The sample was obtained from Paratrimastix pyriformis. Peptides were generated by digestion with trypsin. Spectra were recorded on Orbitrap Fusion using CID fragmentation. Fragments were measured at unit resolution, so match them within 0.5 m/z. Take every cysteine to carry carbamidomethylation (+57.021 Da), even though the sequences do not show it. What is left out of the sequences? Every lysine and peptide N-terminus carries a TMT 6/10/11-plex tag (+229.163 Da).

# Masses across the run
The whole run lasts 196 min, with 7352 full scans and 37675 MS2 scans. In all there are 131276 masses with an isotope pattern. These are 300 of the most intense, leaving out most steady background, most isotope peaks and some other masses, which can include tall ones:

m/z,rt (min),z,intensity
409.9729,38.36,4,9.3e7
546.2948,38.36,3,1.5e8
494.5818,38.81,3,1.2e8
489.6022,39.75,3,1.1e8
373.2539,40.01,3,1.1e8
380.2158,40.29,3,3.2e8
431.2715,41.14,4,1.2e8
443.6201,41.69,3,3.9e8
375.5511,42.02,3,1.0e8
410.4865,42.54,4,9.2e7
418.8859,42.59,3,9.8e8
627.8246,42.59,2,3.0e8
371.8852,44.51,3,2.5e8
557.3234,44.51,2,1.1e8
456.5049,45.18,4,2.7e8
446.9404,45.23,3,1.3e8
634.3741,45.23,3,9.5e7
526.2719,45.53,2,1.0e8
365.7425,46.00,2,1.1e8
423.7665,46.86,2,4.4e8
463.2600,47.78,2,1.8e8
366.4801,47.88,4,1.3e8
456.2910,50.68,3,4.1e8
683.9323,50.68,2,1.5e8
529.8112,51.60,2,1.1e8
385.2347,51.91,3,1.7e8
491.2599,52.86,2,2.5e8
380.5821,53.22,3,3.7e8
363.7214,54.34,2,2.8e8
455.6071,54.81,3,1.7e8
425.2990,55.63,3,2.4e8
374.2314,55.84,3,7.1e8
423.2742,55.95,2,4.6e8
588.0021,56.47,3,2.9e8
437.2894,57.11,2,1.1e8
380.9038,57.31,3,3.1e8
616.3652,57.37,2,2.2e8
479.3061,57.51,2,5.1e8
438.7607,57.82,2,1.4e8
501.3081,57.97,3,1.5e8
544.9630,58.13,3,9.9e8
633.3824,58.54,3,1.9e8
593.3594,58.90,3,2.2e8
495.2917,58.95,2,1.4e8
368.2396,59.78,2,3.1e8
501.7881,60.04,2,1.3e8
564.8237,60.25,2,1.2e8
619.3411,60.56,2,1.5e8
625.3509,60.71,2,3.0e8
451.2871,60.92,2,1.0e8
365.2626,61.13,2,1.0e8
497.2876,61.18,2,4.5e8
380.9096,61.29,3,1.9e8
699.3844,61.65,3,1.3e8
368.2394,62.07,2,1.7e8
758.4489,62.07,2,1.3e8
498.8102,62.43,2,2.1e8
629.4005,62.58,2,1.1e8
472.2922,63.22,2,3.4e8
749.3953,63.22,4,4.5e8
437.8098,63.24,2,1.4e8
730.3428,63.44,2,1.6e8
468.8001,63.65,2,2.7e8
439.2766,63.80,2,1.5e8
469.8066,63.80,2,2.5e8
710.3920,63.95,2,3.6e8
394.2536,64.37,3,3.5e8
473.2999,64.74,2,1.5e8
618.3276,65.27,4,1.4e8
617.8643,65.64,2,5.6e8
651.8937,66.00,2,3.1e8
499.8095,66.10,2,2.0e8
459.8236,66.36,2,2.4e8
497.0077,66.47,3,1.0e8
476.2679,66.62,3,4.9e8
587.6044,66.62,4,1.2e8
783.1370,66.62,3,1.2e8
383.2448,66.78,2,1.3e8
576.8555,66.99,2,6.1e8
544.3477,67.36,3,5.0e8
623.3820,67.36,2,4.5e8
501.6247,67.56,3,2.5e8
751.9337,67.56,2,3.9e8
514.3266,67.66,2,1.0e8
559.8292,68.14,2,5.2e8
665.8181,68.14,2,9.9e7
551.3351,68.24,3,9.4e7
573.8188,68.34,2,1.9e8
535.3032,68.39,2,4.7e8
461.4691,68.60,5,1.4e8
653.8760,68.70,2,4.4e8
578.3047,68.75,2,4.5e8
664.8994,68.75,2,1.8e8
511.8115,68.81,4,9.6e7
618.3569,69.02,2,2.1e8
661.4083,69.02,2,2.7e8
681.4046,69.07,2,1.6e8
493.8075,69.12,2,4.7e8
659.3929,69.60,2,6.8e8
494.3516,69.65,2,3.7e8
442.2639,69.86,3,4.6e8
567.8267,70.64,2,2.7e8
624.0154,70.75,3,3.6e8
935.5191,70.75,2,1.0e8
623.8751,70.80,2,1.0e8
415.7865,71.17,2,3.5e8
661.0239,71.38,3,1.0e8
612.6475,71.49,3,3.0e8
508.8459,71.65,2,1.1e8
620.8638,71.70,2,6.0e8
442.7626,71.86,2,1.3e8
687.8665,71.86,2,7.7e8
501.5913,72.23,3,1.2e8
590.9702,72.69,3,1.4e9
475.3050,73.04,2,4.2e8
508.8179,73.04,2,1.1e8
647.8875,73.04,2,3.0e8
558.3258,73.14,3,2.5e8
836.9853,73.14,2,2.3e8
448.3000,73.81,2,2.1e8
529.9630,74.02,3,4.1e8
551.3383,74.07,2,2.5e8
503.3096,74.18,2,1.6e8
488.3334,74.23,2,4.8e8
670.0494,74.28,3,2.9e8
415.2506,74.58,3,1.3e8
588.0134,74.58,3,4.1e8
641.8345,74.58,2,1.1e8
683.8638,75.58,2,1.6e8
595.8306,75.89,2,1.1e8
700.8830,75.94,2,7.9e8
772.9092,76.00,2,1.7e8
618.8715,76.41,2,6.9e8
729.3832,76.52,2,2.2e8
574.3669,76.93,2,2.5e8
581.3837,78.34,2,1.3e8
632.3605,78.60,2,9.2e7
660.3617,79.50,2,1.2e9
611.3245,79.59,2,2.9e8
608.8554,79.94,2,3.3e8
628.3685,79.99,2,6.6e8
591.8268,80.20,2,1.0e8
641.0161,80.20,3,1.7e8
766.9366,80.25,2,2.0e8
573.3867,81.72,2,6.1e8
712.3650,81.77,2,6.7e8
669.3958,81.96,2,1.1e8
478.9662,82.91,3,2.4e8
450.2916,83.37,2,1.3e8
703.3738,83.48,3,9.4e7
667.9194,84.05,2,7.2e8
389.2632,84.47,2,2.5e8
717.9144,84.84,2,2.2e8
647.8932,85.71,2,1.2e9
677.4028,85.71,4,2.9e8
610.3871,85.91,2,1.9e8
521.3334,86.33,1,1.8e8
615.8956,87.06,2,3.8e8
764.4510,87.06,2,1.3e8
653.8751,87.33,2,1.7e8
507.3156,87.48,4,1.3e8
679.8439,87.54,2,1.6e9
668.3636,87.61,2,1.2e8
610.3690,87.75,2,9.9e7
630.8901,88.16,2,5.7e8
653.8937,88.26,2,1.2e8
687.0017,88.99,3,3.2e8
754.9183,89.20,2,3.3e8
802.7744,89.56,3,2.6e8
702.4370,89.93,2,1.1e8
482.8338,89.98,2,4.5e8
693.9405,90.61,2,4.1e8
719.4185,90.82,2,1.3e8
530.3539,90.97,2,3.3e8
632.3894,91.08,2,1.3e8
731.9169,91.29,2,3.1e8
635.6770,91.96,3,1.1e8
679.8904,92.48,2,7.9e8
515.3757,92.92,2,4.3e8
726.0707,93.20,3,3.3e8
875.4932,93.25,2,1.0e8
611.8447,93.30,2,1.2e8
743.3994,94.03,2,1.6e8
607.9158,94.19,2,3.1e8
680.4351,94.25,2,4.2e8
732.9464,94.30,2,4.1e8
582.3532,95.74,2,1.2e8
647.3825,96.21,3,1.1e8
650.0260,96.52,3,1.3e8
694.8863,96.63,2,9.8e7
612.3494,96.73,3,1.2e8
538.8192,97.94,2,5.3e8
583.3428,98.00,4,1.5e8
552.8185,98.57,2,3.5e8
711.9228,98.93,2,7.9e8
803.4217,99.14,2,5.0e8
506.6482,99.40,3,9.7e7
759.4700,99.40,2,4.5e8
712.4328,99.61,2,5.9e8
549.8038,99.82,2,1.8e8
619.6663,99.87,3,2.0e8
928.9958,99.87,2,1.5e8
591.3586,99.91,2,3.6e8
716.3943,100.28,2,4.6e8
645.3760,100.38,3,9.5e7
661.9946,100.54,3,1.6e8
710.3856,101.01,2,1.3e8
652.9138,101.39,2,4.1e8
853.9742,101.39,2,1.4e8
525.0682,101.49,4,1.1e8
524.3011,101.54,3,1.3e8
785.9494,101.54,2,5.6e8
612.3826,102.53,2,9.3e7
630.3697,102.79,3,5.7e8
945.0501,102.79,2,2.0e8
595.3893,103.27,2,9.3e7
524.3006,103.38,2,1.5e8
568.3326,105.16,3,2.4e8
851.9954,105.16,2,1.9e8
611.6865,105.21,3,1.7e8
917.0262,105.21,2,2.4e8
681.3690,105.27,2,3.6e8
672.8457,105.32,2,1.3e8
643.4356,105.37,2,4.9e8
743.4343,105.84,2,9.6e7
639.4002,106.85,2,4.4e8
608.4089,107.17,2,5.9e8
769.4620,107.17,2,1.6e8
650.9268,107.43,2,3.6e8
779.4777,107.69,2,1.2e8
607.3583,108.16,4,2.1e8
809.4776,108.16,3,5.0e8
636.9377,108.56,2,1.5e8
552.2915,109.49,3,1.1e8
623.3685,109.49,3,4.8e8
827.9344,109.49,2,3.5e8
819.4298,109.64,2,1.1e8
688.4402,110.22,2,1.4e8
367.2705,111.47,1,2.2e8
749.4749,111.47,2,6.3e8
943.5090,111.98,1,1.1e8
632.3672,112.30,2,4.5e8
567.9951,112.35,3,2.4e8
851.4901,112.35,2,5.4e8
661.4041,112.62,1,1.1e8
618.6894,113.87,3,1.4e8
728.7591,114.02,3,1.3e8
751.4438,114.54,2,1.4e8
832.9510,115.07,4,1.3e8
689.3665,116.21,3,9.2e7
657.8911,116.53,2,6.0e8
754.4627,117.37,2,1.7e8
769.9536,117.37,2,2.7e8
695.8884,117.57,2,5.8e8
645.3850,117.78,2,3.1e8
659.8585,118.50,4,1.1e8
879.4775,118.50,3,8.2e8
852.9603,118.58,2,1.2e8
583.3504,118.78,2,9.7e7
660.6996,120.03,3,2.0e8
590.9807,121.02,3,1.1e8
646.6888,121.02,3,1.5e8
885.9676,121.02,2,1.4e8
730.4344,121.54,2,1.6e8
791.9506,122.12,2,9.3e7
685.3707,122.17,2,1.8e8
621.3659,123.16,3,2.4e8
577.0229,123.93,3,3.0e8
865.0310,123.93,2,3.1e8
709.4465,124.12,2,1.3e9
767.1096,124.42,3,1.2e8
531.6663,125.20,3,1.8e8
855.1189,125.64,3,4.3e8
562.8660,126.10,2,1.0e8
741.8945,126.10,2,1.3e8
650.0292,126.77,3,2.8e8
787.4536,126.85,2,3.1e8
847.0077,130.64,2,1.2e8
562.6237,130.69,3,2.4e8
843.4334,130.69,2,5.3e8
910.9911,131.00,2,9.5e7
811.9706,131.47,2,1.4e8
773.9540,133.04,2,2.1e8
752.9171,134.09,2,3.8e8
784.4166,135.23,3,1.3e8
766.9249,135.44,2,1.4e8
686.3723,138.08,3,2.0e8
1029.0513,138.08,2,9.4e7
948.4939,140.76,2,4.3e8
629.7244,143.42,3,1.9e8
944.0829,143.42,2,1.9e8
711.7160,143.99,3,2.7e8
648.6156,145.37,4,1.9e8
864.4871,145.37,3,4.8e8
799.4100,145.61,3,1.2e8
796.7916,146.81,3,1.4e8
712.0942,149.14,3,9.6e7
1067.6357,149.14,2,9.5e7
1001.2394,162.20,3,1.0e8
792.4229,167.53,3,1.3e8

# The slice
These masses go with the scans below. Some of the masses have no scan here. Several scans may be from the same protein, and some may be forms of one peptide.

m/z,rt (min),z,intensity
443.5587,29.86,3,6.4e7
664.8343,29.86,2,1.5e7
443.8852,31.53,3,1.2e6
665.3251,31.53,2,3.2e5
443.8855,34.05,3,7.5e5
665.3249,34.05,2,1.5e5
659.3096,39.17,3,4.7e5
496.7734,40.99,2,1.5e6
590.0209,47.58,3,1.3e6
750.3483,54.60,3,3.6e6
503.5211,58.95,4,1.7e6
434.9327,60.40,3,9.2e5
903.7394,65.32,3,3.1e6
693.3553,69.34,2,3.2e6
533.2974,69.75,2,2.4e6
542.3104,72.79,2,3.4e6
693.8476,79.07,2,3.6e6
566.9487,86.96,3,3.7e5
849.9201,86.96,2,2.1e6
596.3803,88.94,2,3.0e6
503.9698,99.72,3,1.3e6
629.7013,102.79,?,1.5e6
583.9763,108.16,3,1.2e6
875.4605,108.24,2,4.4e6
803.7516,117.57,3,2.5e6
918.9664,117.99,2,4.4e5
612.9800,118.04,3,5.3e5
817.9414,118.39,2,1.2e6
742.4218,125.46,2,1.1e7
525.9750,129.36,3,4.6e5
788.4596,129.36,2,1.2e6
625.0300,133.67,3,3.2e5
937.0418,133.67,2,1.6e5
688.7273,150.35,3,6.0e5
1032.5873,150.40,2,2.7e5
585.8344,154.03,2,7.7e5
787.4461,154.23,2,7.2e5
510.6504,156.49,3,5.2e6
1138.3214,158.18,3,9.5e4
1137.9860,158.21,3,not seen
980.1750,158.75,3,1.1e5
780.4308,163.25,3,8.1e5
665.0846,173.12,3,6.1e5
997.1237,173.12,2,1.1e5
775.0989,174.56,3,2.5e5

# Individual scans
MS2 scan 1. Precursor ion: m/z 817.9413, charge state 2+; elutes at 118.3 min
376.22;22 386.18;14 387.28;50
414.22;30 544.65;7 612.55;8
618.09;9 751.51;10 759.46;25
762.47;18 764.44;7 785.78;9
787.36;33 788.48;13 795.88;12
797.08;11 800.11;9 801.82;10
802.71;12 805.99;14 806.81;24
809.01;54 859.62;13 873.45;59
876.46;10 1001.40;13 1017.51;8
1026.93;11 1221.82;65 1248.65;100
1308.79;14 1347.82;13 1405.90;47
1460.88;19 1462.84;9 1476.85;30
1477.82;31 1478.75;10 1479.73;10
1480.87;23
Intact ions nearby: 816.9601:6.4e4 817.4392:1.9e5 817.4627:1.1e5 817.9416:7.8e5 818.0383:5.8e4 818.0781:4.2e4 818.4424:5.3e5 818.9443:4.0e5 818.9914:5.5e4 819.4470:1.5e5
Peaks accounted for: 386.18 a2, 387.28 y3, 414.22 b2, 612.55 b4, 759.46 b5, 762.47 y6, 809.01 parent-H2O++, 873.45 b6, 876.46 y7, 1221.82 y10, 1248.65 b9, 1308.79 y11, 1347.82 b10, 1460.88 b11
Best hit: PSPTFNPYDVLR (99%)

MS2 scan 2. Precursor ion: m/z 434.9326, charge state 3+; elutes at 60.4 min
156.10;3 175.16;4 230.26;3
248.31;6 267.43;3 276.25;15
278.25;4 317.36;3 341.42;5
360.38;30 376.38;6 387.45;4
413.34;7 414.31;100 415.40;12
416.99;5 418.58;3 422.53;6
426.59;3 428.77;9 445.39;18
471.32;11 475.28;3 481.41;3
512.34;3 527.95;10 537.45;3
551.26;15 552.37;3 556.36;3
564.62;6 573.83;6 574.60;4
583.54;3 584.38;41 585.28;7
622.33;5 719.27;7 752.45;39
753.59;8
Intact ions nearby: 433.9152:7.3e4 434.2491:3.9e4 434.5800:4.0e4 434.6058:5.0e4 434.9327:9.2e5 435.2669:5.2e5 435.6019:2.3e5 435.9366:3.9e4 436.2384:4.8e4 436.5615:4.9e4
Peaks accounted for: 175.16 y1, 276.25 y5++, 360.38 y7++, 414.31 b2 or y4, 445.39 y9++ or b7++, 471.32 b3, 551.26 y5, 552.37 y5 13C, 584.38 b4, 585.28 b4 13C, 622.33 y6, 752.45 b6, 753.59 b6 13C
Best hit: LAGLPAHPAAR (99%)

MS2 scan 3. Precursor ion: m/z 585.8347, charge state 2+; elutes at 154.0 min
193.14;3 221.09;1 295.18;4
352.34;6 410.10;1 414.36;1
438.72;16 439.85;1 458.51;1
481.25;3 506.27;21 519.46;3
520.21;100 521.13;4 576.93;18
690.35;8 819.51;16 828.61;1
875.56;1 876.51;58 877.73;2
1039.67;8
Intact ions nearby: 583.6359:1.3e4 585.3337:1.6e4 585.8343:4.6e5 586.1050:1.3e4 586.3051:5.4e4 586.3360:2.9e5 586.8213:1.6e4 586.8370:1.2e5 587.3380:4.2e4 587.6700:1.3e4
Peaks accounted for: 295.18 y2, 352.34 y3, 414.36 b2, 481.25 y4, 576.93 parent-H2O++, 690.35 b4, 819.51 b5, 876.51 b6, 1039.67 b7
Best hit: IAYLEGYL (99%)

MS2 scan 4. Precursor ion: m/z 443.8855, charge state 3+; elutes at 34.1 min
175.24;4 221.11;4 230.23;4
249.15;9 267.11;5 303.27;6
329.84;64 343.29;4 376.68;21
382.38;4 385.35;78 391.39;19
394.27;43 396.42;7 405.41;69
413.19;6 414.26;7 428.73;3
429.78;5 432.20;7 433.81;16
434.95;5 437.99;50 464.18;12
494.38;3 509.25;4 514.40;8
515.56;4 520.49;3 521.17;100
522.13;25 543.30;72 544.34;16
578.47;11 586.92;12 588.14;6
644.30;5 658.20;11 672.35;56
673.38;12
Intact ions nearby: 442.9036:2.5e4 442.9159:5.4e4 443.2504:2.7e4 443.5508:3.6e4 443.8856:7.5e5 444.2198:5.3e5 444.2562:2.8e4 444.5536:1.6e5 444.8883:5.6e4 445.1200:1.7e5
Peaks accounted for: 175.24 y1, 329.84 y5++, 343.29 b1, 394.27 y6++, 405.41 b5++, 414.26 b2, 433.81 b6++, 437.99 parent-H2O+++, 464.18 y3, 494.38 y8++, 521.17 y4, 522.13 y4 13C, 543.30 b3, 544.34 b3 13C, 578.47 b8++, 658.20 y5, 672.35 b4, 673.38 b4 13C
Best hit: IAEEHGCQ(+0.98)R (98%)

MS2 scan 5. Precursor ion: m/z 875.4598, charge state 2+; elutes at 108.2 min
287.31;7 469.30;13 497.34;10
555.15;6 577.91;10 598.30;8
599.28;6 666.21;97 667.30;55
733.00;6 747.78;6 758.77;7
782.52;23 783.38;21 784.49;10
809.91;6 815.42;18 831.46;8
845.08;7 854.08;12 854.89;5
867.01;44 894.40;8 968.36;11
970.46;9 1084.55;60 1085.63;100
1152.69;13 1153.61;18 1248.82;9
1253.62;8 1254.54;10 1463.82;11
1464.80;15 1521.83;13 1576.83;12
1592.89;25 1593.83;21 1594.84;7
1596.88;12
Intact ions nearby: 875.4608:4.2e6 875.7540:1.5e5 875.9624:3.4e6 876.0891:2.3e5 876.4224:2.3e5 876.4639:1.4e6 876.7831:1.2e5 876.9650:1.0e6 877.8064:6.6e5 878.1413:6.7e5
Peaks accounted for: 287.31 b1, 469.30 a3, 497.34 b3, 598.30 b4, 666.21 y5, 667.30 y5 13C, 1084.55 b8, 1152.69 y9, 1253.62 y10, 1463.82 y12
Best hit: GPLTGQWDYSQLR (90%)

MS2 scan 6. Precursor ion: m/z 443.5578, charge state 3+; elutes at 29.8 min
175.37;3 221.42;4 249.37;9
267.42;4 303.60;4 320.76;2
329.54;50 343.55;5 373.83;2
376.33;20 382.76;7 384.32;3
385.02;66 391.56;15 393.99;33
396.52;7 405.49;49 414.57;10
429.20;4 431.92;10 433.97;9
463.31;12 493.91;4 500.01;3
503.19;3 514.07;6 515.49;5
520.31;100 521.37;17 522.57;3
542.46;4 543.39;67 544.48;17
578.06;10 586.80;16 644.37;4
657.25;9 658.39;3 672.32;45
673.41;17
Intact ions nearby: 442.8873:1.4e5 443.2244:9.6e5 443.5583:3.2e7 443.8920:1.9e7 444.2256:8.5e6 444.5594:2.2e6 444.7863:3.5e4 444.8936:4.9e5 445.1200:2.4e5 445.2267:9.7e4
Compared with scan 4, this peptide measures about 0.98 Da lighter. Recurring here: scan 4's b4, b5++, b6++, b8++, y1, y5++, y6++ and y8++.
Peaks accounted for: 175.37 y1, 329.54 y5++, 393.99 y6++, 405.49 b5++, 414.57 b2, 433.97 b6++, 463.31 y3, 493.91 y8++, 514.07 b7++, 515.49 a3, 520.31 y4, 521.37 y4 13C, 543.39 b3, 544.48 b3 13C, 578.06 b8++, 657.25 y5, 658.39 y5 13C, 672.32 b4, 673.41 b4 13C
Best hit: IAEEHGCQR (99%)

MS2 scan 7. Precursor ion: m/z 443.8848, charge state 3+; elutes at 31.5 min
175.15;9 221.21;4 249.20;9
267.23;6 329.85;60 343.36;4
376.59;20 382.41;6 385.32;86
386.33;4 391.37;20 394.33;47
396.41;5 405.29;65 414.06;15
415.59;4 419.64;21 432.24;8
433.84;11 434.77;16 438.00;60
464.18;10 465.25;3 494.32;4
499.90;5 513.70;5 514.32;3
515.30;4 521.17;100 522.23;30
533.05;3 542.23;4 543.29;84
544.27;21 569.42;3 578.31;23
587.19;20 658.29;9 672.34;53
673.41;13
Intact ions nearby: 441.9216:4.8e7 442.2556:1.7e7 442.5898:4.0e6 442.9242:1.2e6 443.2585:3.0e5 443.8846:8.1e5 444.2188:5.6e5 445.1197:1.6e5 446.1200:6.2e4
Same precursor as scan 4, but 3 min earlier. Shared peaks include that scan's b8++, y1, y3, y4, y5, y5++, y6++ and y8++.
Peaks accounted for: 175.15 y1, 329.85 y5++, 343.36 b1, 394.33 y6++, 405.29 b5++, 433.84 b6++, 438.00 parent-H2O+++, 464.18 y3, 465.25 y3 13C, 494.32 y8++, 513.70 b7++, 515.30 a3, 521.17 y4, 522.23 y4 13C, 543.29 b3, 544.27 b3 13C, 578.31 b8++, 658.29 y5, 672.34 b4, 673.41 b4 13C
Best hit: IAEEHGCQ(+0.98)R (99%)

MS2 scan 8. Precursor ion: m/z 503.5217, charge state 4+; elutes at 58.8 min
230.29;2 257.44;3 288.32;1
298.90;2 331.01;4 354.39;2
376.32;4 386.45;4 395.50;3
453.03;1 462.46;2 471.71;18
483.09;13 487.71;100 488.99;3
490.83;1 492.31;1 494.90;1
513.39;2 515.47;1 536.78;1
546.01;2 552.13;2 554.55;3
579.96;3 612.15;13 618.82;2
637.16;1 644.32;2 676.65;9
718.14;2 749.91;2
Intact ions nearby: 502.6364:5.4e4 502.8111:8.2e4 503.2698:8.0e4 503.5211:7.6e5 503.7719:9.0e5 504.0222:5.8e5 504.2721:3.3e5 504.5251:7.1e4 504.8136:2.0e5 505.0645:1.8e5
Peaks accounted for: 257.44 y2++, 331.01 y3++, 376.32 y1, 395.50 y4++, 513.39 y2, 554.55 b5++, 612.15 b6++, 676.65 b7++, 749.91 b8++
Best hit: M(+15.99)MELKDEM(+15.99)HK (50%); or MM(+15.99)ELKDEM(+15.99)HK (45%)
These differ only in where the modification sits.

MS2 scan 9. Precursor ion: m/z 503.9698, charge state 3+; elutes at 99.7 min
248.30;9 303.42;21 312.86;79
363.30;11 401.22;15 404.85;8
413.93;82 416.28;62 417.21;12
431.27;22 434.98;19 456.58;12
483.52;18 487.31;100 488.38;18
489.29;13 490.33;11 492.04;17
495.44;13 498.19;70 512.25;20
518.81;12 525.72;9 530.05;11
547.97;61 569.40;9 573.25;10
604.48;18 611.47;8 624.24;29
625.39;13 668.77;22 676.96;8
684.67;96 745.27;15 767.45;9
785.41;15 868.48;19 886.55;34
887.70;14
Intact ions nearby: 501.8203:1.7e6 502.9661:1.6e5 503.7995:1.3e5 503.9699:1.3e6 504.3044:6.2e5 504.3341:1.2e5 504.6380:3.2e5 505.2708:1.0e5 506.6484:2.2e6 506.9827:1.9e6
Peaks accounted for: 312.86 y6++, 363.30 y7++, 413.93 y8++, 416.28 y4, 417.21 y4 13C, 434.98 b6-H2O++, 487.31 y5, 488.38 y5 13C, 498.19 parent-H2O+++, 512.25 b7++, 547.97 b8++, 569.40 b3, 604.48 b9++, 624.24 y6, 625.39 y6 13C, 668.77 b11++, 684.67 b4, 767.45 b5-H2O, 785.41 b5, 886.55 b6, 887.70 b6 13C
Best hit: LLLDTTHALAGR (99%)

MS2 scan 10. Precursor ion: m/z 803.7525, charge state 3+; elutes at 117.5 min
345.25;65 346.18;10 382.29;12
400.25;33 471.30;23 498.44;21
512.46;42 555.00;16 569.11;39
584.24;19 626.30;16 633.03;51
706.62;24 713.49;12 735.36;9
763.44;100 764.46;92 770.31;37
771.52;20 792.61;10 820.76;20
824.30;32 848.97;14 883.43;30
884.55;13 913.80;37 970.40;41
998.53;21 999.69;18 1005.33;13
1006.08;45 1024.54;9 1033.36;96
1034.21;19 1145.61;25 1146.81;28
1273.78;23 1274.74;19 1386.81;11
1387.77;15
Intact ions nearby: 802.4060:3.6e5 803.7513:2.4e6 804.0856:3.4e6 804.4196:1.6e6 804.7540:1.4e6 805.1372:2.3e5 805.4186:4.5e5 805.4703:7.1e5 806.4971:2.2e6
Peaks accounted for: 345.25 b1, 382.29 b5++ or y3-H2O, 400.25 y3, 471.30 y4, 512.46 b7++, 569.11 b8++, 584.24 y5, 626.30 b4, 633.03 b9++, 706.62 b10++, 713.49 y6, 735.36 a5, 763.44 b5, 770.31 y7, 820.76 b12++, 824.30 y14++, 848.97 b13++, 883.43 y8, 884.55 y8 13C, 913.80 b14++, 970.40 b15++, 998.53 y9, 1033.36 y18++, 1145.61 y10, 1273.78 y11, 1274.74 y11 13C, 1386.81 y12
Best hit: DPPSHPYIQFDLGELAPQR (99%)

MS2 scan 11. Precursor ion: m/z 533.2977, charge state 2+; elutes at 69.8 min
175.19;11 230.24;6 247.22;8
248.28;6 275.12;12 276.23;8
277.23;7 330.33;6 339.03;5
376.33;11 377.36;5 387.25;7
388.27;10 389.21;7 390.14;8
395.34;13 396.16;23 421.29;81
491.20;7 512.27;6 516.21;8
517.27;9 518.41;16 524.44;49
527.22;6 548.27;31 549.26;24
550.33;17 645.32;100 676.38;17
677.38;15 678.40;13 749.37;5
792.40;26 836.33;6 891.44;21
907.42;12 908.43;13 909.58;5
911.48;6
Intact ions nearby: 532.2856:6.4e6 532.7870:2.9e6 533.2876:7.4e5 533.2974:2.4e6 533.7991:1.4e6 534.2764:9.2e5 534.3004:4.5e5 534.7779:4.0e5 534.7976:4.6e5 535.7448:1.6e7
Peaks accounted for: 175.19 y1, 275.12 y4++, 388.27 a2, 517.27 b3, 524.44 parent-H2O++, 749.37 y6, 891.44 b6
Best hit: SVTCITR (60%)

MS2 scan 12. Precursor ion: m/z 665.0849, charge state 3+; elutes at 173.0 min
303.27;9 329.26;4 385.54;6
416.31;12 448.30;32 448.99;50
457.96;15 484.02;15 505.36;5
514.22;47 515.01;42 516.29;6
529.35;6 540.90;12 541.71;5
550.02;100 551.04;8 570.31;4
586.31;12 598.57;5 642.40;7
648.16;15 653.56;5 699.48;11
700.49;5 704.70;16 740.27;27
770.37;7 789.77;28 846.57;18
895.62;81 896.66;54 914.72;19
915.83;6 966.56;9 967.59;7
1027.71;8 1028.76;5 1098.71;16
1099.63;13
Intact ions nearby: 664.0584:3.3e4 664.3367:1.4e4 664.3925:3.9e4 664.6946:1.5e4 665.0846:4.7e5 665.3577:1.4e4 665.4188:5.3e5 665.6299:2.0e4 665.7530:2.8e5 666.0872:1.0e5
Peaks accounted for: 303.27 y2, 329.26 b1, 416.31 y3 or b2, 448.30 y8++, 457.96 b7++, 484.02 y9++, 505.36 b8-H2O++, 514.22 b8++, 529.35 b3, 550.02 b9++, 586.31 y5, 598.57 b10++, 642.40 b4, 648.16 b11++, 699.48 y6, 700.49 y6 13C, 704.70 b12++, 740.27 b13++, 789.77 y15++ or b14++, 895.62 y8, 896.66 y8 13C, 914.72 b7, 915.83 b7 13C, 966.56 y9, 967.59 y9 13C, 1027.71 b8, 1028.76 b8 13C, 1098.71 b9, 1099.63 b9 13C
Best hit: VSLLQSGLAPVLAVLQR (99%)

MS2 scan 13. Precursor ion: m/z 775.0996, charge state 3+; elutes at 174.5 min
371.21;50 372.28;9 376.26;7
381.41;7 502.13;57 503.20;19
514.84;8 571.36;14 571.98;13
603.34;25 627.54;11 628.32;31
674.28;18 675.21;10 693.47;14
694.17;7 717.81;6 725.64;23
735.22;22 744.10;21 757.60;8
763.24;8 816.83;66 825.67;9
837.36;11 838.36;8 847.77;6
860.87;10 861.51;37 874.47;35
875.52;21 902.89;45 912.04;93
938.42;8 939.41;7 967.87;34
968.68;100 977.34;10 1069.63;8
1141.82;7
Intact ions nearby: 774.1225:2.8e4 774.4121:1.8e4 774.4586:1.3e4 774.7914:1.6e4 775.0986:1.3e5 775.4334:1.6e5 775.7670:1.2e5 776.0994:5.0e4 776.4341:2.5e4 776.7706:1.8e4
Peaks accounted for: 371.21 y3, 372.28 y3 13C, 502.13 y4, 503.20 y4 13C, 514.84 b8++, 571.36 b9++, 603.34 y5, 628.32 b10++, 674.28 y6, 675.21 y6 13C, 693.47 b11++, 725.64 y13++, 744.10 b12++, 825.67 b13++, 837.36 y7, 860.87 b14++, 874.47 b6, 875.52 b6 13C, 912.04 y16++, 938.42 y8, 967.87 b16-H2O++, 977.34 b16++, 1141.82 b9
Best hit: LASLM(+15.99)IPGLLMTYATMPVR (99%)

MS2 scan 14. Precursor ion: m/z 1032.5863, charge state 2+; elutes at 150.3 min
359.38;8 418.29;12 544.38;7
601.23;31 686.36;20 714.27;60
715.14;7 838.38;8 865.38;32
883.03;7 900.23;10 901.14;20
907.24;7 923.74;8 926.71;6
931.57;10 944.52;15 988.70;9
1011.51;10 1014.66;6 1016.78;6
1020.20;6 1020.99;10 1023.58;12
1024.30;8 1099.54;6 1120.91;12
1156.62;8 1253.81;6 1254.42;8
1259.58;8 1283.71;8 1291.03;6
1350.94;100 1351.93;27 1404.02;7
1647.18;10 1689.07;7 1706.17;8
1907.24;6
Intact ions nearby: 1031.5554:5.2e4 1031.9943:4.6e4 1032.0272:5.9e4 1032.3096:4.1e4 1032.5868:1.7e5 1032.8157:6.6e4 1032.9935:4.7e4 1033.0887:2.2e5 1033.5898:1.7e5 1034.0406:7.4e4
Peaks accounted for: 359.38 b1, 418.29 y4, 544.38 b3, 601.23 b4, 686.36 a5, 714.27 b5, 715.14 b5 13C, 926.71 y9-H2O, 944.52 y9, 1023.58 parent-H2O++, 1120.91 b9, 1156.62 y11, 1253.81 y12, 1291.03 b11, 1350.94 y13, 1351.93 y13 13C, 1404.02 b12, 1647.18 b14, 1689.07 y17-NH3
Best hit: EQGGLPPLVGLLQDSVGR (99%)

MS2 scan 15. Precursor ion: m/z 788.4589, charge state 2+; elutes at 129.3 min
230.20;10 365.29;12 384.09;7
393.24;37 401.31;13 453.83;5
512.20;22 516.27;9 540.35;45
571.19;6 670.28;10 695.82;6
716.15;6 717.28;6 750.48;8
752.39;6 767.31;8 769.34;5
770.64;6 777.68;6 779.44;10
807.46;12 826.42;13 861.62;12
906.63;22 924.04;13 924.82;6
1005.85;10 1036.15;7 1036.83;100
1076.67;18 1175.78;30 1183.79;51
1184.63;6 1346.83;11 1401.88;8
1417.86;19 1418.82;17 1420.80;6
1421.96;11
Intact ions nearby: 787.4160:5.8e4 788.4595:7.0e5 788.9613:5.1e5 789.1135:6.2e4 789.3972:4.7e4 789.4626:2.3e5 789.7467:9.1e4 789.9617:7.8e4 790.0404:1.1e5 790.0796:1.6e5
Peaks accounted for: 365.29 a1, 393.24 b1, 401.31 y3, 540.35 b2, 670.28 y6, 750.48 b4, 752.39 y7-NH3, 807.46 b5, 826.42 y8, 906.63 b6, 1005.85 b7, 1036.83 y10, 1076.67 b8, 1175.78 b9, 1183.79 y11, 1184.63 y11 13C, 1401.88 b11
Best hit: YFPLGVVAVPER (99%)

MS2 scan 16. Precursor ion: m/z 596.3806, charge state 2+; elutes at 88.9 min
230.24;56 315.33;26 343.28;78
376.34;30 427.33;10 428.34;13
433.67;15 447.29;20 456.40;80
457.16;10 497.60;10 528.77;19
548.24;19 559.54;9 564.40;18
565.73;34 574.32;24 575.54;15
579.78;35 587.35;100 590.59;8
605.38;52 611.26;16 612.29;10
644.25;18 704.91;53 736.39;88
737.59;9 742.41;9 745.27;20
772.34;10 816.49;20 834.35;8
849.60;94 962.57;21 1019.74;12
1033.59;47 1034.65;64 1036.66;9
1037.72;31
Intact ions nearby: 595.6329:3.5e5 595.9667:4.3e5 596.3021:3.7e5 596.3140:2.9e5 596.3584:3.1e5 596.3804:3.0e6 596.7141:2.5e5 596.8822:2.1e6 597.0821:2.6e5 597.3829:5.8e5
Peaks accounted for: 315.33 a1, 343.28 b1, 376.34 y1, 428.34 a2, 447.29 y2, 456.40 b2, 548.24 y3, 559.54 a3, 605.38 y4, 644.25 b4, 736.39 y5, 745.27 b5, 816.49 b6, 849.60 y6
Best hit: LLMGTAK (99%)

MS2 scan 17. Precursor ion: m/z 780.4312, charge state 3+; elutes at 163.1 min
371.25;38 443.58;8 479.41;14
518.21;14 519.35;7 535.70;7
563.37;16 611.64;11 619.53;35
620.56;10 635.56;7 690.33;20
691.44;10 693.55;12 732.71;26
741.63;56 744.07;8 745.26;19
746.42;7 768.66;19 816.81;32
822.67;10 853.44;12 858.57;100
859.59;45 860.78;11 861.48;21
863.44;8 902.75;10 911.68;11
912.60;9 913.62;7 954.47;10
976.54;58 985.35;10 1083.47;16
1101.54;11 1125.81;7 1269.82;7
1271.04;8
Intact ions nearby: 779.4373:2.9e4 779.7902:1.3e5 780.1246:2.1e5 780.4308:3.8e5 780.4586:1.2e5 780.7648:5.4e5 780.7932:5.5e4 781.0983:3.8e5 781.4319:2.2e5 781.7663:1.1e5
Compared with scan 13, the neutral mass is about 15.99 Da heavier. Recurring here: that scan's b11++, b12++ and y3. Moved by the same mass, divided by the ion's charge: that scan's b16++ to 985.35, y4 to 518.21, y5 to 619.53, y6 to 690.33, y7 to 853.44.
Peaks accounted for: 371.25 y3, 518.21 y4, 563.37 b9++, 619.53 y5, 620.56 y5 13C, 690.33 y6, 691.44 y6 13C, 693.55 b11++, 741.63 y13++, 744.07 b12++, 816.81 b13-H2O++, 853.44 y7, 858.57 b6, 859.59 b6 13C, 861.48 b14++, 863.44 y15++, 902.75 b15-H2O++, 911.68 b15++, 954.47 y8, 985.35 b16++, 1083.47 y9-H2O or b18++, 1101.54 y9, 1125.81 b9
Best hit: LASLMIPGLLM(+15.99)TYATM(+15.99)PVR (99%)

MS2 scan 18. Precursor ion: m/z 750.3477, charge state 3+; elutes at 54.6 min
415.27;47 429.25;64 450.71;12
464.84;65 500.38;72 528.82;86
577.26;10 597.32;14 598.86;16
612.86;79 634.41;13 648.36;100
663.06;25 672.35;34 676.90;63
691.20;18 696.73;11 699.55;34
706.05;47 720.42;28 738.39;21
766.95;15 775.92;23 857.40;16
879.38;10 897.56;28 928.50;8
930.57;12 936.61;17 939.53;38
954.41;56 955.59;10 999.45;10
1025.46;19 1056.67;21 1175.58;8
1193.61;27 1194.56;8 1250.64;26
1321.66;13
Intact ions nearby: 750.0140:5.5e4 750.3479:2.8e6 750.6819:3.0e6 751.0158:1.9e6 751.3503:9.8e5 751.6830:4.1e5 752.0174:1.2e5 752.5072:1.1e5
Peaks accounted for: 429.25 b5++, 464.84 b6++, 500.38 b7++, 528.82 b8++, 577.26 b9++ or y18-H2O+++, 597.32 y12++, 612.86 b10++, 648.36 b11++, 672.35 b18+++, 676.90 b12++, 696.73 y15++, 699.55 y6, 706.05 b19+++, 720.42 b4, 766.95 b14-H2O++, 775.92 b14++, 857.40 b5, 879.38 y8-H2O, 897.56 y8, 928.50 b6, 930.57 y19++ or b17-H2O++, 936.61 y9-H2O, 939.53 b17++, 954.41 y9, 955.59 y9 13C, 999.45 b7, 1025.46 y10, 1056.67 b8, 1175.58 y12-H2O, 1193.61 y12, 1194.56 y12 13C, 1250.64 y13, 1321.66 y14
Best hit: CLCGHAAGPAAGPTPTEHTD (99%)

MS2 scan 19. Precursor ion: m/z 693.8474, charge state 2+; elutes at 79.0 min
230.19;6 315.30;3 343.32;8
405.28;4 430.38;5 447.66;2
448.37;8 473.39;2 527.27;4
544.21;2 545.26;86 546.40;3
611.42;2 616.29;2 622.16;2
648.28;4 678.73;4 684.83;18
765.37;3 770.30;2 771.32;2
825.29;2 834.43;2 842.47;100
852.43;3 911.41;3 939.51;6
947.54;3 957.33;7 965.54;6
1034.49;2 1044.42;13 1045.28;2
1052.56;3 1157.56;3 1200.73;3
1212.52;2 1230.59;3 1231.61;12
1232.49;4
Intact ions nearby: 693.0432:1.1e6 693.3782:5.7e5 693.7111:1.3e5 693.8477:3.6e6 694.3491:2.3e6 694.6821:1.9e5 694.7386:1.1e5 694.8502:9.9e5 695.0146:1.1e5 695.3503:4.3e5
Peaks accounted for: 315.30 a1, 343.32 b1, 430.38 b2, 527.27 b3-H2O, 545.26 b3, 546.40 b3 13C, 684.83 parent-H2O++, 765.37 b5, 825.29 y7-NH3, 834.43 b6-H2O, 842.47 y7, 852.43 b6, 939.51 y8-H2O, 947.54 b7-H2O, 957.33 y8, 965.54 b7, 1034.49 b8-H2O, 1044.42 y9, 1045.28 y9 13C, 1052.56 b8, 1212.52 b9
Best hit: LSN(+0.98)GYSISCR (99%)

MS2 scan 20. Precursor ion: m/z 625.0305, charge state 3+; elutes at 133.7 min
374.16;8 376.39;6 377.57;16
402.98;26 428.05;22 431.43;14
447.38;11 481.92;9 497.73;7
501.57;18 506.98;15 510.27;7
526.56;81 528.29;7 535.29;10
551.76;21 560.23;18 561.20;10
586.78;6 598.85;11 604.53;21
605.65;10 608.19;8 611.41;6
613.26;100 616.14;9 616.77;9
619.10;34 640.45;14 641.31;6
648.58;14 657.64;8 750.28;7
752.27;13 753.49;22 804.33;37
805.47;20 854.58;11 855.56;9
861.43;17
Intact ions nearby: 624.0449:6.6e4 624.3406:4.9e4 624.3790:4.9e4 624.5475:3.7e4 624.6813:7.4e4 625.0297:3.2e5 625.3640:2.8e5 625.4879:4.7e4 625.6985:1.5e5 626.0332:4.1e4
Peaks accounted for: 374.16 y3, 431.43 y8++, 481.92 y9++, 497.73 b8-H2O++, 506.98 b8++, 526.56 b9-H2O++, 535.29 b9++, 560.23 y5, 619.10 parent-H2O+++, 640.45 b4, 641.31 b4 13C, 648.58 b11-H2O++, 657.64 b11++, 750.28 b13++, 753.49 b5, 804.33 y7, 805.47 y7 13C, 854.58 b6, 861.43 y8
Best hit: VVVLLTGTGPFGEAQR (99%)

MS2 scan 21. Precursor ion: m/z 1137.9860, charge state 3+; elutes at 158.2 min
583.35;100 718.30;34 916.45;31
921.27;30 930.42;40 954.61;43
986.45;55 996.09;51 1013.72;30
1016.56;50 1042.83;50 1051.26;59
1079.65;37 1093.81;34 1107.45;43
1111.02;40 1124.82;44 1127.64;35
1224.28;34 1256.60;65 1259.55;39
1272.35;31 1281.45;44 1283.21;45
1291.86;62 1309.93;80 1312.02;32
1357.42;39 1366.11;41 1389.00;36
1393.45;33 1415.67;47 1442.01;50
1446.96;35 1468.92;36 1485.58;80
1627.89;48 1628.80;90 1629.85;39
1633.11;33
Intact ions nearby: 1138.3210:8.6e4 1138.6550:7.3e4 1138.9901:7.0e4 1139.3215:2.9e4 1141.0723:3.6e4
Peaks accounted for: 583.35 y5, 718.30 b4, 921.27 b12-H2O++, 986.45 b13++, 1051.26 b14++, 1093.81 y10, 1124.82 b15++, 1224.28 b17++, 1312.02 y12, 1366.11 b20++, 1415.67 b21++
Best hit: TLCNLALNEENKLEFAQLGIVPVLVR (90%)

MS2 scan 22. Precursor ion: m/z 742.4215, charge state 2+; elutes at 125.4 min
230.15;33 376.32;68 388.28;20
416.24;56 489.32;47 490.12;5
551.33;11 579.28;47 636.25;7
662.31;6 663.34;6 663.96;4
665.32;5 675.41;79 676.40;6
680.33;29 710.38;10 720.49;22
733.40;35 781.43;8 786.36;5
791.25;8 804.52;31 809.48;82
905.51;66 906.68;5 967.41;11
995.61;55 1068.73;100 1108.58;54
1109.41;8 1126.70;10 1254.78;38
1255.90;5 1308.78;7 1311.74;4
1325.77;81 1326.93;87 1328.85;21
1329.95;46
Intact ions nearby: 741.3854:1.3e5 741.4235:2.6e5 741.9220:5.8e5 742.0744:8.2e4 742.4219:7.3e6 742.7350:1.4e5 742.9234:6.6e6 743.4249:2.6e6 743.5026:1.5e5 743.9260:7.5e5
Peaks accounted for: 376.32 y1, 388.28 a1, 416.24 b1, 489.32 y2, 551.33 a2, 579.28 b2, 662.31 b3-H2O, 663.34 b3-NH3, 675.41 y3, 676.40 y3 13C, 680.33 b3, 733.40 parent-H2O++, 781.43 a4, 786.36 y4-H2O, 791.25 b4-H2O, 804.52 y4, 809.48 b4, 905.51 y5, 906.68 y5 13C, 967.41 a5, 995.61 b5, 1068.73 y6, 1108.58 b6, 1109.41 b6 13C
Best hit: WYTEWIK (99%)

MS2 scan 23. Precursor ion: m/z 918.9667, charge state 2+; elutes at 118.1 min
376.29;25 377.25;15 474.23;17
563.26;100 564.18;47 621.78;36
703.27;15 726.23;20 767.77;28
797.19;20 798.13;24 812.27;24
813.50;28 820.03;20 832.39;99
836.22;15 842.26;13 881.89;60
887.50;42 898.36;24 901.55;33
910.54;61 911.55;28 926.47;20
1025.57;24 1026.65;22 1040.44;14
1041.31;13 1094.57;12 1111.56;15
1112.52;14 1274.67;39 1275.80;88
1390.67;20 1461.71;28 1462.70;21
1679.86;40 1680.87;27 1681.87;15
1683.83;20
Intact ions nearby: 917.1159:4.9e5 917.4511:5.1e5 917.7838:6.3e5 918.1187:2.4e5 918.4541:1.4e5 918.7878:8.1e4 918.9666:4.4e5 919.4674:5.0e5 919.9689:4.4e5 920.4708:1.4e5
Peaks accounted for: 376.29 y1, 377.25 b1, 563.26 b3, 564.18 b3 13C, 911.55 y5, 926.47 b6, 1025.57 b7, 1040.44 y6, 1094.57 y7-NH3, 1111.56 y7, 1274.67 y8, 1461.71 b10, 1462.70 b10 13C
Best hit: FADYAEVCFEK (99%)

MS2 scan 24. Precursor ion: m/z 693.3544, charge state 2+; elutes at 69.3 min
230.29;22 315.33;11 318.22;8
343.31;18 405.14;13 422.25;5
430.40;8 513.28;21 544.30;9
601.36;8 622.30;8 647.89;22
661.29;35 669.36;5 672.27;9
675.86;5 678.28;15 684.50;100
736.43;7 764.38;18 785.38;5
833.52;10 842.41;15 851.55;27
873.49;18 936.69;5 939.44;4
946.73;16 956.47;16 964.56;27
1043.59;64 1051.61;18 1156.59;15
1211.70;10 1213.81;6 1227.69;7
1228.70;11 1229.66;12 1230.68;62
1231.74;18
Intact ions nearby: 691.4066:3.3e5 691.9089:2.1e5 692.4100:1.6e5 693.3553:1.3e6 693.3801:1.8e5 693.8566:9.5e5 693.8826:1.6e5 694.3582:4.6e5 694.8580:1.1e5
Compared with scan 19, this peptide measures about 0.99 Da lighter. Recurring here: scan 19's b1, b2 and y7.
Peaks accounted for: 315.33 a1, 318.22 y2-NH3, 343.31 b1, 405.14 y3-NH3, 422.25 y3, 430.40 b2, 513.28 y9-H2O++, 544.30 b3, 601.36 b4, 622.30 y5, 684.50 parent-H2O++, 736.43 a5, 764.38 b5, 785.38 y6, 833.52 b6-H2O, 842.41 y7, 851.55 b6, 936.69 a7, 939.44 y8-NH3, 956.47 y8, 964.56 b7, 1043.59 y9, 1051.61 b8, 1211.70 b9
Best hit: LSNGYSISCR (99%)

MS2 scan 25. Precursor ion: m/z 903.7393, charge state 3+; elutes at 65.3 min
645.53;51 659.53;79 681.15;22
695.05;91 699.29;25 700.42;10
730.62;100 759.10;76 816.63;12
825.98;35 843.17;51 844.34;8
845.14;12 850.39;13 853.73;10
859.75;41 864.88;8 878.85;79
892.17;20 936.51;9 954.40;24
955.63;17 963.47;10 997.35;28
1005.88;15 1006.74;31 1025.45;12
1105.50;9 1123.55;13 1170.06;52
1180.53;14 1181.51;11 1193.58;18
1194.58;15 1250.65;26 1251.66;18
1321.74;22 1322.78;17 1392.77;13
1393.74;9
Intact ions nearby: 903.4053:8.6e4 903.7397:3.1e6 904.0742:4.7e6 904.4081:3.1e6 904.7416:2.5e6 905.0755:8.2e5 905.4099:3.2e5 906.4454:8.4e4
Compared with scan 18, this peptide measures about 460.17 Da heavier. Recurring here: that scan's y6, y9, y10, y12, y13 and y14. Moved by the same mass, divided by the ion's charge: that scan's b4 to 1180.53 (b9 here), b5++ to 659.53 (b10++ here), b6++ to 695.05 (b11++ here), b7++ to 730.62 (b12++ here), b8++ to 759.10 (b13++ here).
Peaks accounted for: 659.53 b10++, 695.05 b11++, 699.29 y6, 700.42 y6 13C, 730.62 b12++, 759.10 b13++, 825.98 b23+++, 843.17 b15++, 850.39 b6, 859.75 b24+++, 864.88 y18-H2O++, 878.85 b16++, 936.51 y9-H2O, 954.40 y9, 963.47 b7, 1005.88 b19++, 1025.45 y10, 1105.50 b8-H2O or b21++, 1123.55 b8, 1180.53 b9, 1181.51 b9 13C, 1193.58 y12, 1194.58 y12 13C, 1250.65 y13, 1251.66 y13 13C, 1321.74 y14, 1322.78 y14 13C, 1392.77 y15, 1393.74 y15 13C
Best hit: GGVCSCLCGHAAGPAAGPTPTEHTD (99%)

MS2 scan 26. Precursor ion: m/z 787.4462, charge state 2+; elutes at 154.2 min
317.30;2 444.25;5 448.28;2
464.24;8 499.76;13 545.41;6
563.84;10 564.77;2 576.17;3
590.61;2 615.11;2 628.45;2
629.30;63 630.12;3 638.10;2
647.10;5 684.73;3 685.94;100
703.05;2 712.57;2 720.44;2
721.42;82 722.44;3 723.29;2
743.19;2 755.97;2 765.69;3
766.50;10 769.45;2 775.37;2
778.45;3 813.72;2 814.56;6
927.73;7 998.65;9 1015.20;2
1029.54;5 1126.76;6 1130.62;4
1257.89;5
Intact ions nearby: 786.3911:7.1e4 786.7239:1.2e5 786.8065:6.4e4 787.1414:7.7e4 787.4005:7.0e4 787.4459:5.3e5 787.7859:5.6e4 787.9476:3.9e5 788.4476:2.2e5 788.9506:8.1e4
Peaks accounted for: 317.30 y3, 444.25 b2, 448.28 y4, 545.41 b3, 576.17 y5, 778.45 parent-H2O++, 814.56 b6, 927.73 b7, 998.65 b8, 1029.54 y10, 1126.76 b9, 1130.62 y11, 1257.89 b10
Best hit: TITPTALAQMIAN (90%)

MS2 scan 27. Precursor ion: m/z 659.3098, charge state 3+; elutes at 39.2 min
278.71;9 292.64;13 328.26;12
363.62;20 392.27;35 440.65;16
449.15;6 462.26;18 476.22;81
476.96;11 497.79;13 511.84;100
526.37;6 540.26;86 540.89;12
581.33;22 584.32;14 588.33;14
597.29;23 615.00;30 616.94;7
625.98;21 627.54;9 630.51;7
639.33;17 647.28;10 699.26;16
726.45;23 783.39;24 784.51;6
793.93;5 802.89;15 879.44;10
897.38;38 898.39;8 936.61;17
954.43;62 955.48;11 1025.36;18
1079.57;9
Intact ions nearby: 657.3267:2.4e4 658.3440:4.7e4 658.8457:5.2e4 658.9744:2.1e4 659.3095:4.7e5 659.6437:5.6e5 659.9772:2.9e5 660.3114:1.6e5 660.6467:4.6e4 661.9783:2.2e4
Compared with scan 18, the neutral mass is about 273.11 Da lighter. Recurring here: scan 18's y6, y8, y9, y10 and y12++. Moved by the same mass, divided by the ion's charge: that scan's b5 to 584.32 (b3 here), b5++ to 292.64 (b3++ here), b6++ to 328.26 (b4++ here), b7 to 726.45 (b5 here), b7++ to 363.62 (b5++ here).
Peaks accounted for: 292.64 b3++, 328.26 b4++, 363.62 b5++, 392.27 b6++, 440.65 b7++, 449.15 y8++, 476.22 b8++, 511.84 b9++, 540.26 b10++, 581.33 b16+++, 584.32 b3, 597.29 y12++, 615.00 b17+++, 616.94 y13-H2O++, 625.98 y13++, 630.51 b12-H2O++, 639.33 b12++, 699.26 y6, 726.45 b5, 783.39 b6, 784.51 b6 13C, 802.89 b15++, 879.44 y8-H2O, 897.38 y8, 898.39 y8 13C, 954.43 y9, 955.48 y9 13C, 1025.36 y10, 1079.57 b10
Best hit: CGHAAGPAAGPTPTEHTD (99%)

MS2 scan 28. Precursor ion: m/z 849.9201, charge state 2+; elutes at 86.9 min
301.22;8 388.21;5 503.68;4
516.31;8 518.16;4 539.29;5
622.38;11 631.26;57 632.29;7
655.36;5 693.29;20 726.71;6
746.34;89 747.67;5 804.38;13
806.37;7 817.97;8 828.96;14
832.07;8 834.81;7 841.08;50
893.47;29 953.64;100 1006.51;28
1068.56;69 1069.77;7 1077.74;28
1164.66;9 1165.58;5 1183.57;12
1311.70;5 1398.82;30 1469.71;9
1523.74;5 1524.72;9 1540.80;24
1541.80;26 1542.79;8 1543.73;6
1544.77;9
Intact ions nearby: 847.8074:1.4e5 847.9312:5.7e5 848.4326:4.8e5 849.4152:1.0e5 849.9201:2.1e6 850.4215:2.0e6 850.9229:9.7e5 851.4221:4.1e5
Peaks accounted for: 301.22 b1, 388.21 b2, 516.31 b3, 518.16 y4-NH3, 622.38 y5, 631.26 b4, 632.29 b4 13C, 693.29 y6, 746.34 b5, 806.37 y7, 841.08 parent-H2O++, 893.47 b6, 953.64 y8, 1006.51 b7, 1068.56 y9, 1077.74 b8, 1164.66 b9, 1183.57 y10, 1311.70 y11, 1398.82 y12, 1524.72 b12
Best hit: ASQDDFIASCSLR (99%)

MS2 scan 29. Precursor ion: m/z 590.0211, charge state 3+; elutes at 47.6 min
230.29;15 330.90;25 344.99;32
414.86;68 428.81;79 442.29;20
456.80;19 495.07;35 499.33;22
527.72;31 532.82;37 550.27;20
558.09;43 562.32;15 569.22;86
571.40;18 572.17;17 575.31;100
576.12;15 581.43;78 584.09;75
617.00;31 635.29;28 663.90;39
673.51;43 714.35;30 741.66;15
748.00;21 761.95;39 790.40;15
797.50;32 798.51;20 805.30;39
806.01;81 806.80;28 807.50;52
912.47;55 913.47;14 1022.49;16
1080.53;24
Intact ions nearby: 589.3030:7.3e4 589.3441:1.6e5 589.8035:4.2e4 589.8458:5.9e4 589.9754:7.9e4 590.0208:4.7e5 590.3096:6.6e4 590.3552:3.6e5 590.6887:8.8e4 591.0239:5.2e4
Peaks accounted for: 344.99 y3 or b2++, 428.81 b4++, 442.29 y4, 456.80 y9++, 499.33 y5, 527.72 b6++, 562.32 b7-H2O++, 571.40 b7++, 584.09 parent-H2O+++, 635.29 b8++, 663.90 b9++, 714.35 y7, 761.95 b11++, 797.50 b12++, 912.47 y9, 913.47 y9 13C, 1080.53 y11
Best hit: KTPAPTSQGPVAR (99%)

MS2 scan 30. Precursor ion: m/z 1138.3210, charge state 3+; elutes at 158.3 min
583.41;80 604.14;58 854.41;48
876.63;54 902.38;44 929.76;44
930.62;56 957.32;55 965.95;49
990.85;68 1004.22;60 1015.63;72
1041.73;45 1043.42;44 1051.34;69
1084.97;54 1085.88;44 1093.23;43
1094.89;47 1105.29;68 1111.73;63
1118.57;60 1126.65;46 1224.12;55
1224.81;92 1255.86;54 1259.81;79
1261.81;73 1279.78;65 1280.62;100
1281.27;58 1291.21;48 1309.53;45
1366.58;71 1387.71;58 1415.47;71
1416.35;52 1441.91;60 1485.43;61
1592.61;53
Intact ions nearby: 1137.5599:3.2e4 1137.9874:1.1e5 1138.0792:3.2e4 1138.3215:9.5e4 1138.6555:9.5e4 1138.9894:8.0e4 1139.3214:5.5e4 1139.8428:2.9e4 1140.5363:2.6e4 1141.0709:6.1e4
Peaks accounted for: 583.41 y5, 902.38 b6, 1015.63 b7, 1051.34 b14++, 1224.12 b17++, 1255.86 y20++, 1280.62 b18++, 1291.21 y21++, 1309.53 b19++, 1387.71 b10, 1415.47 b21++
Best hit: TLCNLALNEENKLEFAQLGIVPVLVR as its M+1 isotope (90%)

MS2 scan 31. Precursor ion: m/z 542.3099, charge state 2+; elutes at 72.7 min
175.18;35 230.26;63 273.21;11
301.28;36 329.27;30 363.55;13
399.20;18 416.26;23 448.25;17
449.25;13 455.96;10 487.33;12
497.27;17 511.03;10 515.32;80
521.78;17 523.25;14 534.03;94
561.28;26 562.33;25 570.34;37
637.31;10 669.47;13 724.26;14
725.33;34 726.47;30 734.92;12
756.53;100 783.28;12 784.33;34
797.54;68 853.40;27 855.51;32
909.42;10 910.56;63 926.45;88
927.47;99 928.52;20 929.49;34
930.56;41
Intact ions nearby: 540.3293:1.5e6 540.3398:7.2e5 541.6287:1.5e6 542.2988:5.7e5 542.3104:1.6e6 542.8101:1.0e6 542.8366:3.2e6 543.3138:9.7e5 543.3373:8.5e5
Peaks accounted for: 175.18 y1, 273.21 a1, 301.28 b1, 448.25 b2, 523.25 y4, 561.28 b3, 724.26 b4, 783.28 y6, 909.42 b6
Best hit: AFIYQGR (65%)

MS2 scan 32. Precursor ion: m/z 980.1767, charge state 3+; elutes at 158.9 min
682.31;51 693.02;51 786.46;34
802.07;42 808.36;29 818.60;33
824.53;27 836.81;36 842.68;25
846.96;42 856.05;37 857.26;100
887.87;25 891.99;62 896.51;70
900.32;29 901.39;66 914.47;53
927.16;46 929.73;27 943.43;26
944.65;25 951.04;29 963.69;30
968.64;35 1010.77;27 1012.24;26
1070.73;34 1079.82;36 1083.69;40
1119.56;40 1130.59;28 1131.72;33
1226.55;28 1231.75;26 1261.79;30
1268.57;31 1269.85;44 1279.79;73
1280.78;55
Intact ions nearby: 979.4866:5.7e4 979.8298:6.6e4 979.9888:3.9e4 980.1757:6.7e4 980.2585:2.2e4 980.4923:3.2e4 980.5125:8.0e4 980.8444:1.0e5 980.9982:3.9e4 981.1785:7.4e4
Peaks accounted for: 786.46 b5, 856.05 b15++, 857.26 b6, 900.32 y8 or y16++, 914.47 b7, 963.69 b17++, 1268.57 b11
Best hit: SELQVAGPAGEPMDVQSLVAQLENAR (60%)

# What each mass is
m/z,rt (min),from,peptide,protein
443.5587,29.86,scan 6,IAEEHGCQR,Uncharacterized protein (A0ABQ8UDY3)
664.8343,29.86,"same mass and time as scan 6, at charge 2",IAEEHGCQR,Uncharacterized protein (A0ABQ8UDY3)
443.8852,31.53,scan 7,IAEEHGCQ(+0.98)R,Uncharacterized protein (A0ABQ8UDY3)
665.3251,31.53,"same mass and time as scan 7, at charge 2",IAEEHGCQ(+0.98)R,Uncharacterized protein (A0ABQ8UDY3)
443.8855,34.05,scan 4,IAEEHGCQ(+0.98)R,Uncharacterized protein (A0ABQ8UDY3)
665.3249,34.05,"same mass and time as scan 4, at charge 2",IAEEHGCQ(+0.98)R,Uncharacterized protein (A0ABQ8UDY3)
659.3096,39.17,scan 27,CGHAAGPAAGPTPTEHTD,Uncharacterized protein (A0ABQ8UDY3)
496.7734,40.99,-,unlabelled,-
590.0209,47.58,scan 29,KTPAPTSQGPVAR,Uncharacterized protein (A0ABQ8U4Z2)
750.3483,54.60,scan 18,CLCGHAAGPAAGPTPTEHTD,Uncharacterized protein (A0ABQ8UDY3)
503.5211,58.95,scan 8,M(+15.99)MELKDEM(+15.99)HK (site uncertain),Uncharacterized protein (A0ABQ8UDY3)
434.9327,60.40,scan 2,LAGLPAHPAAR,Tubulin-tyrosine ligase (A0ABQ8UKM7)
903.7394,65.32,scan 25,GGVCSCLCGHAAGPAAGPTPTEHTD,Uncharacterized protein (A0ABQ8UDY3)
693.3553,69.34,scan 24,LSNGYSISCR,Proteasome subunit beta (A0ABQ8U765)
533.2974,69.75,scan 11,SVTCITR (uncertain),"Protein kinase domain-containing protein (A0ABQ8UJD5), if the peptide is right"
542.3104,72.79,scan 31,AFIYQGR (uncertain),"Growth hormone-regulated TBC protein 1 (A0ABQ8UJ36), if the peptide is right"
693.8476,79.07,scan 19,LSN(+0.98)GYSISCR,Proteasome subunit beta (A0ABQ8U765)
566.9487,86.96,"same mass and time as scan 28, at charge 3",ASQDDFIASCSLR,Growth hormone-regulated TBC protein 1 (A0ABQ8UJ36)
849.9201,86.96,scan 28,ASQDDFIASCSLR,Growth hormone-regulated TBC protein 1 (A0ABQ8UJ36)
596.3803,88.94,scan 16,LLMGTAK,Growth hormone-regulated TBC protein 1 (A0ABQ8UJ36)
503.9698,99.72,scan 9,LLLDTTHALAGR,Vacuolar protein 8 (A0ABQ8UQA5)
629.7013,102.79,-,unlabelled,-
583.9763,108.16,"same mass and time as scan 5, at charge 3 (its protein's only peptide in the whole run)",GPLTGQWDYSQLR,"dolichyl-P-Man:Man5GlcNAc2-PP-dolichol alpha-1,3-mannosyltransferase (A0ABQ8UV98) (rests on one peptide)"
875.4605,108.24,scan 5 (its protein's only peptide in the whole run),GPLTGQWDYSQLR,"dolichyl-P-Man:Man5GlcNAc2-PP-dolichol alpha-1,3-mannosyltransferase (A0ABQ8UV98) (rests on one peptide)"
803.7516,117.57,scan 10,DPPSHPYIQFDLGELAPQR,Growth hormone-regulated TBC protein 1 (A0ABQ8UJ36)
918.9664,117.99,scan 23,FADYAEVCFEK,Beta-glucosidase 4 (A0ABQ8URW1)
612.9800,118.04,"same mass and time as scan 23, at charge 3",FADYAEVCFEK,Beta-glucosidase 4 (A0ABQ8URW1)
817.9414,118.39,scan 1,PSPTFNPYDVLR,Uncharacterized protein (A0ABQ8U4Z2)
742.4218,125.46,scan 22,WYTEWIK,Beta-glucosidase 4 (A0ABQ8URW1)
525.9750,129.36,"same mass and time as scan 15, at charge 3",YFPLGVVAVPER,Tubulin-tyrosine ligase (A0ABQ8UKM7)
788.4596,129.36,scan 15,YFPLGVVAVPER,Tubulin-tyrosine ligase (A0ABQ8UKM7)
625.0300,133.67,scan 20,VVVLLTGTGPFGEAQR,Tubulin-tyrosine ligase (A0ABQ8UKM7)
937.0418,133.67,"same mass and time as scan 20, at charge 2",VVVLLTGTGPFGEAQR,Tubulin-tyrosine ligase (A0ABQ8UKM7)
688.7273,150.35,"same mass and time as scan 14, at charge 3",EQGGLPPLVGLLQDSVGR,Vacuolar protein 8 (A0ABQ8UQA5)
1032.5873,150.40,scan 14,EQGGLPPLVGLLQDSVGR,Vacuolar protein 8 (A0ABQ8UQA5)
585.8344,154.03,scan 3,IAYLEGYL,Beta-glucosidase 4 (A0ABQ8URW1)
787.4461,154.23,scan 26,TITPTALAQMIAN,Proteasome subunit beta (A0ABQ8U765)
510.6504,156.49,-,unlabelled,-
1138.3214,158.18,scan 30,TLCNLALNEENKLEFAQLGIVPVLVR as its M+1 isotope,Vacuolar protein 8 (A0ABQ8UQA5)
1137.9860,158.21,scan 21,TLCNLALNEENKLEFAQLGIVPVLVR,Vacuolar protein 8 (A0ABQ8UQA5)
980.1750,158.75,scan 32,SELQVAGPAGEPMDVQSLVAQLENAR (uncertain),"Vacuolar protein 8 (A0ABQ8UQA5), if the peptide is right"
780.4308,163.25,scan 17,LASLMIPGLLM(+15.99)TYATM(+15.99)PVR,Uncharacterized protein (A0ABQ8UDY3)
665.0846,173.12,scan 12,VSLLQSGLAPVLAVLQR,Protein kinase domain-containing protein (A0ABQ8UJD5)
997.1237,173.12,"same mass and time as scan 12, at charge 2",VSLLQSGLAPVLAVLQR,Protein kinase domain-containing protein (A0ABQ8UJD5)
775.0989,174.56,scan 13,LASLM(+15.99)IPGLLMTYATMPVR,Uncharacterized protein (A0ABQ8UDY3)

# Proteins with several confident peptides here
- Scans 1 and 29: 2 peptides of Uncharacterized protein (PAPYR_10869, A0ABQ8U4Z2). These scans cover residues 5-16 and 27-39 of its 210 residues.
- Scans 2, 15 and 20: 3 peptides of Tubulin-tyrosine ligase (PAPYR_4157, A0ABQ8UKM7). These scans cover residues 214-225, 504-519 and 876-886 of its 1956 residues.
- Scans 3, 22 and 23: 3 peptides of Beta-glucosidase 4 (PAPYR_3664, A0ABQ8URW1). These scans cover residues 154-164, 410-417 and 472-478 of its 482 residues.
- Scans 4, 6, 7, 8, 13, 17, 18, 25 and 27: 6 peptides of Uncharacterized protein (PAPYR_6968, A0ABQ8UDY3). These scans cover residues 94-112, 126-144 and 212-236 of its 236 residues.
- Scans 9, 14, 21 and 30: 3 peptides of Vacuolar protein 8 (PAPYR_2405, A0ABQ8UQA5). These scans cover residues 3300-3325, 3540-3551 and 4088-4105 of its 4394 residues. Scan 32 may belong here too.
- Scans 10, 16 and 28: 3 peptides of Growth hormone-regulated TBC protein 1 (PAPYR_4765, A0ABQ8UJ36). These scans cover residues 267-279, 538-544 and 689-707 of its 1229 residues. Scan 31 may belong here too.
- Scans 19, 24 and 26: 2 peptides of Proteasome subunit beta (PAPYR_9917, A0ABQ8U765). These scans cover residues 43-52 and 96-108 of its 234 residues.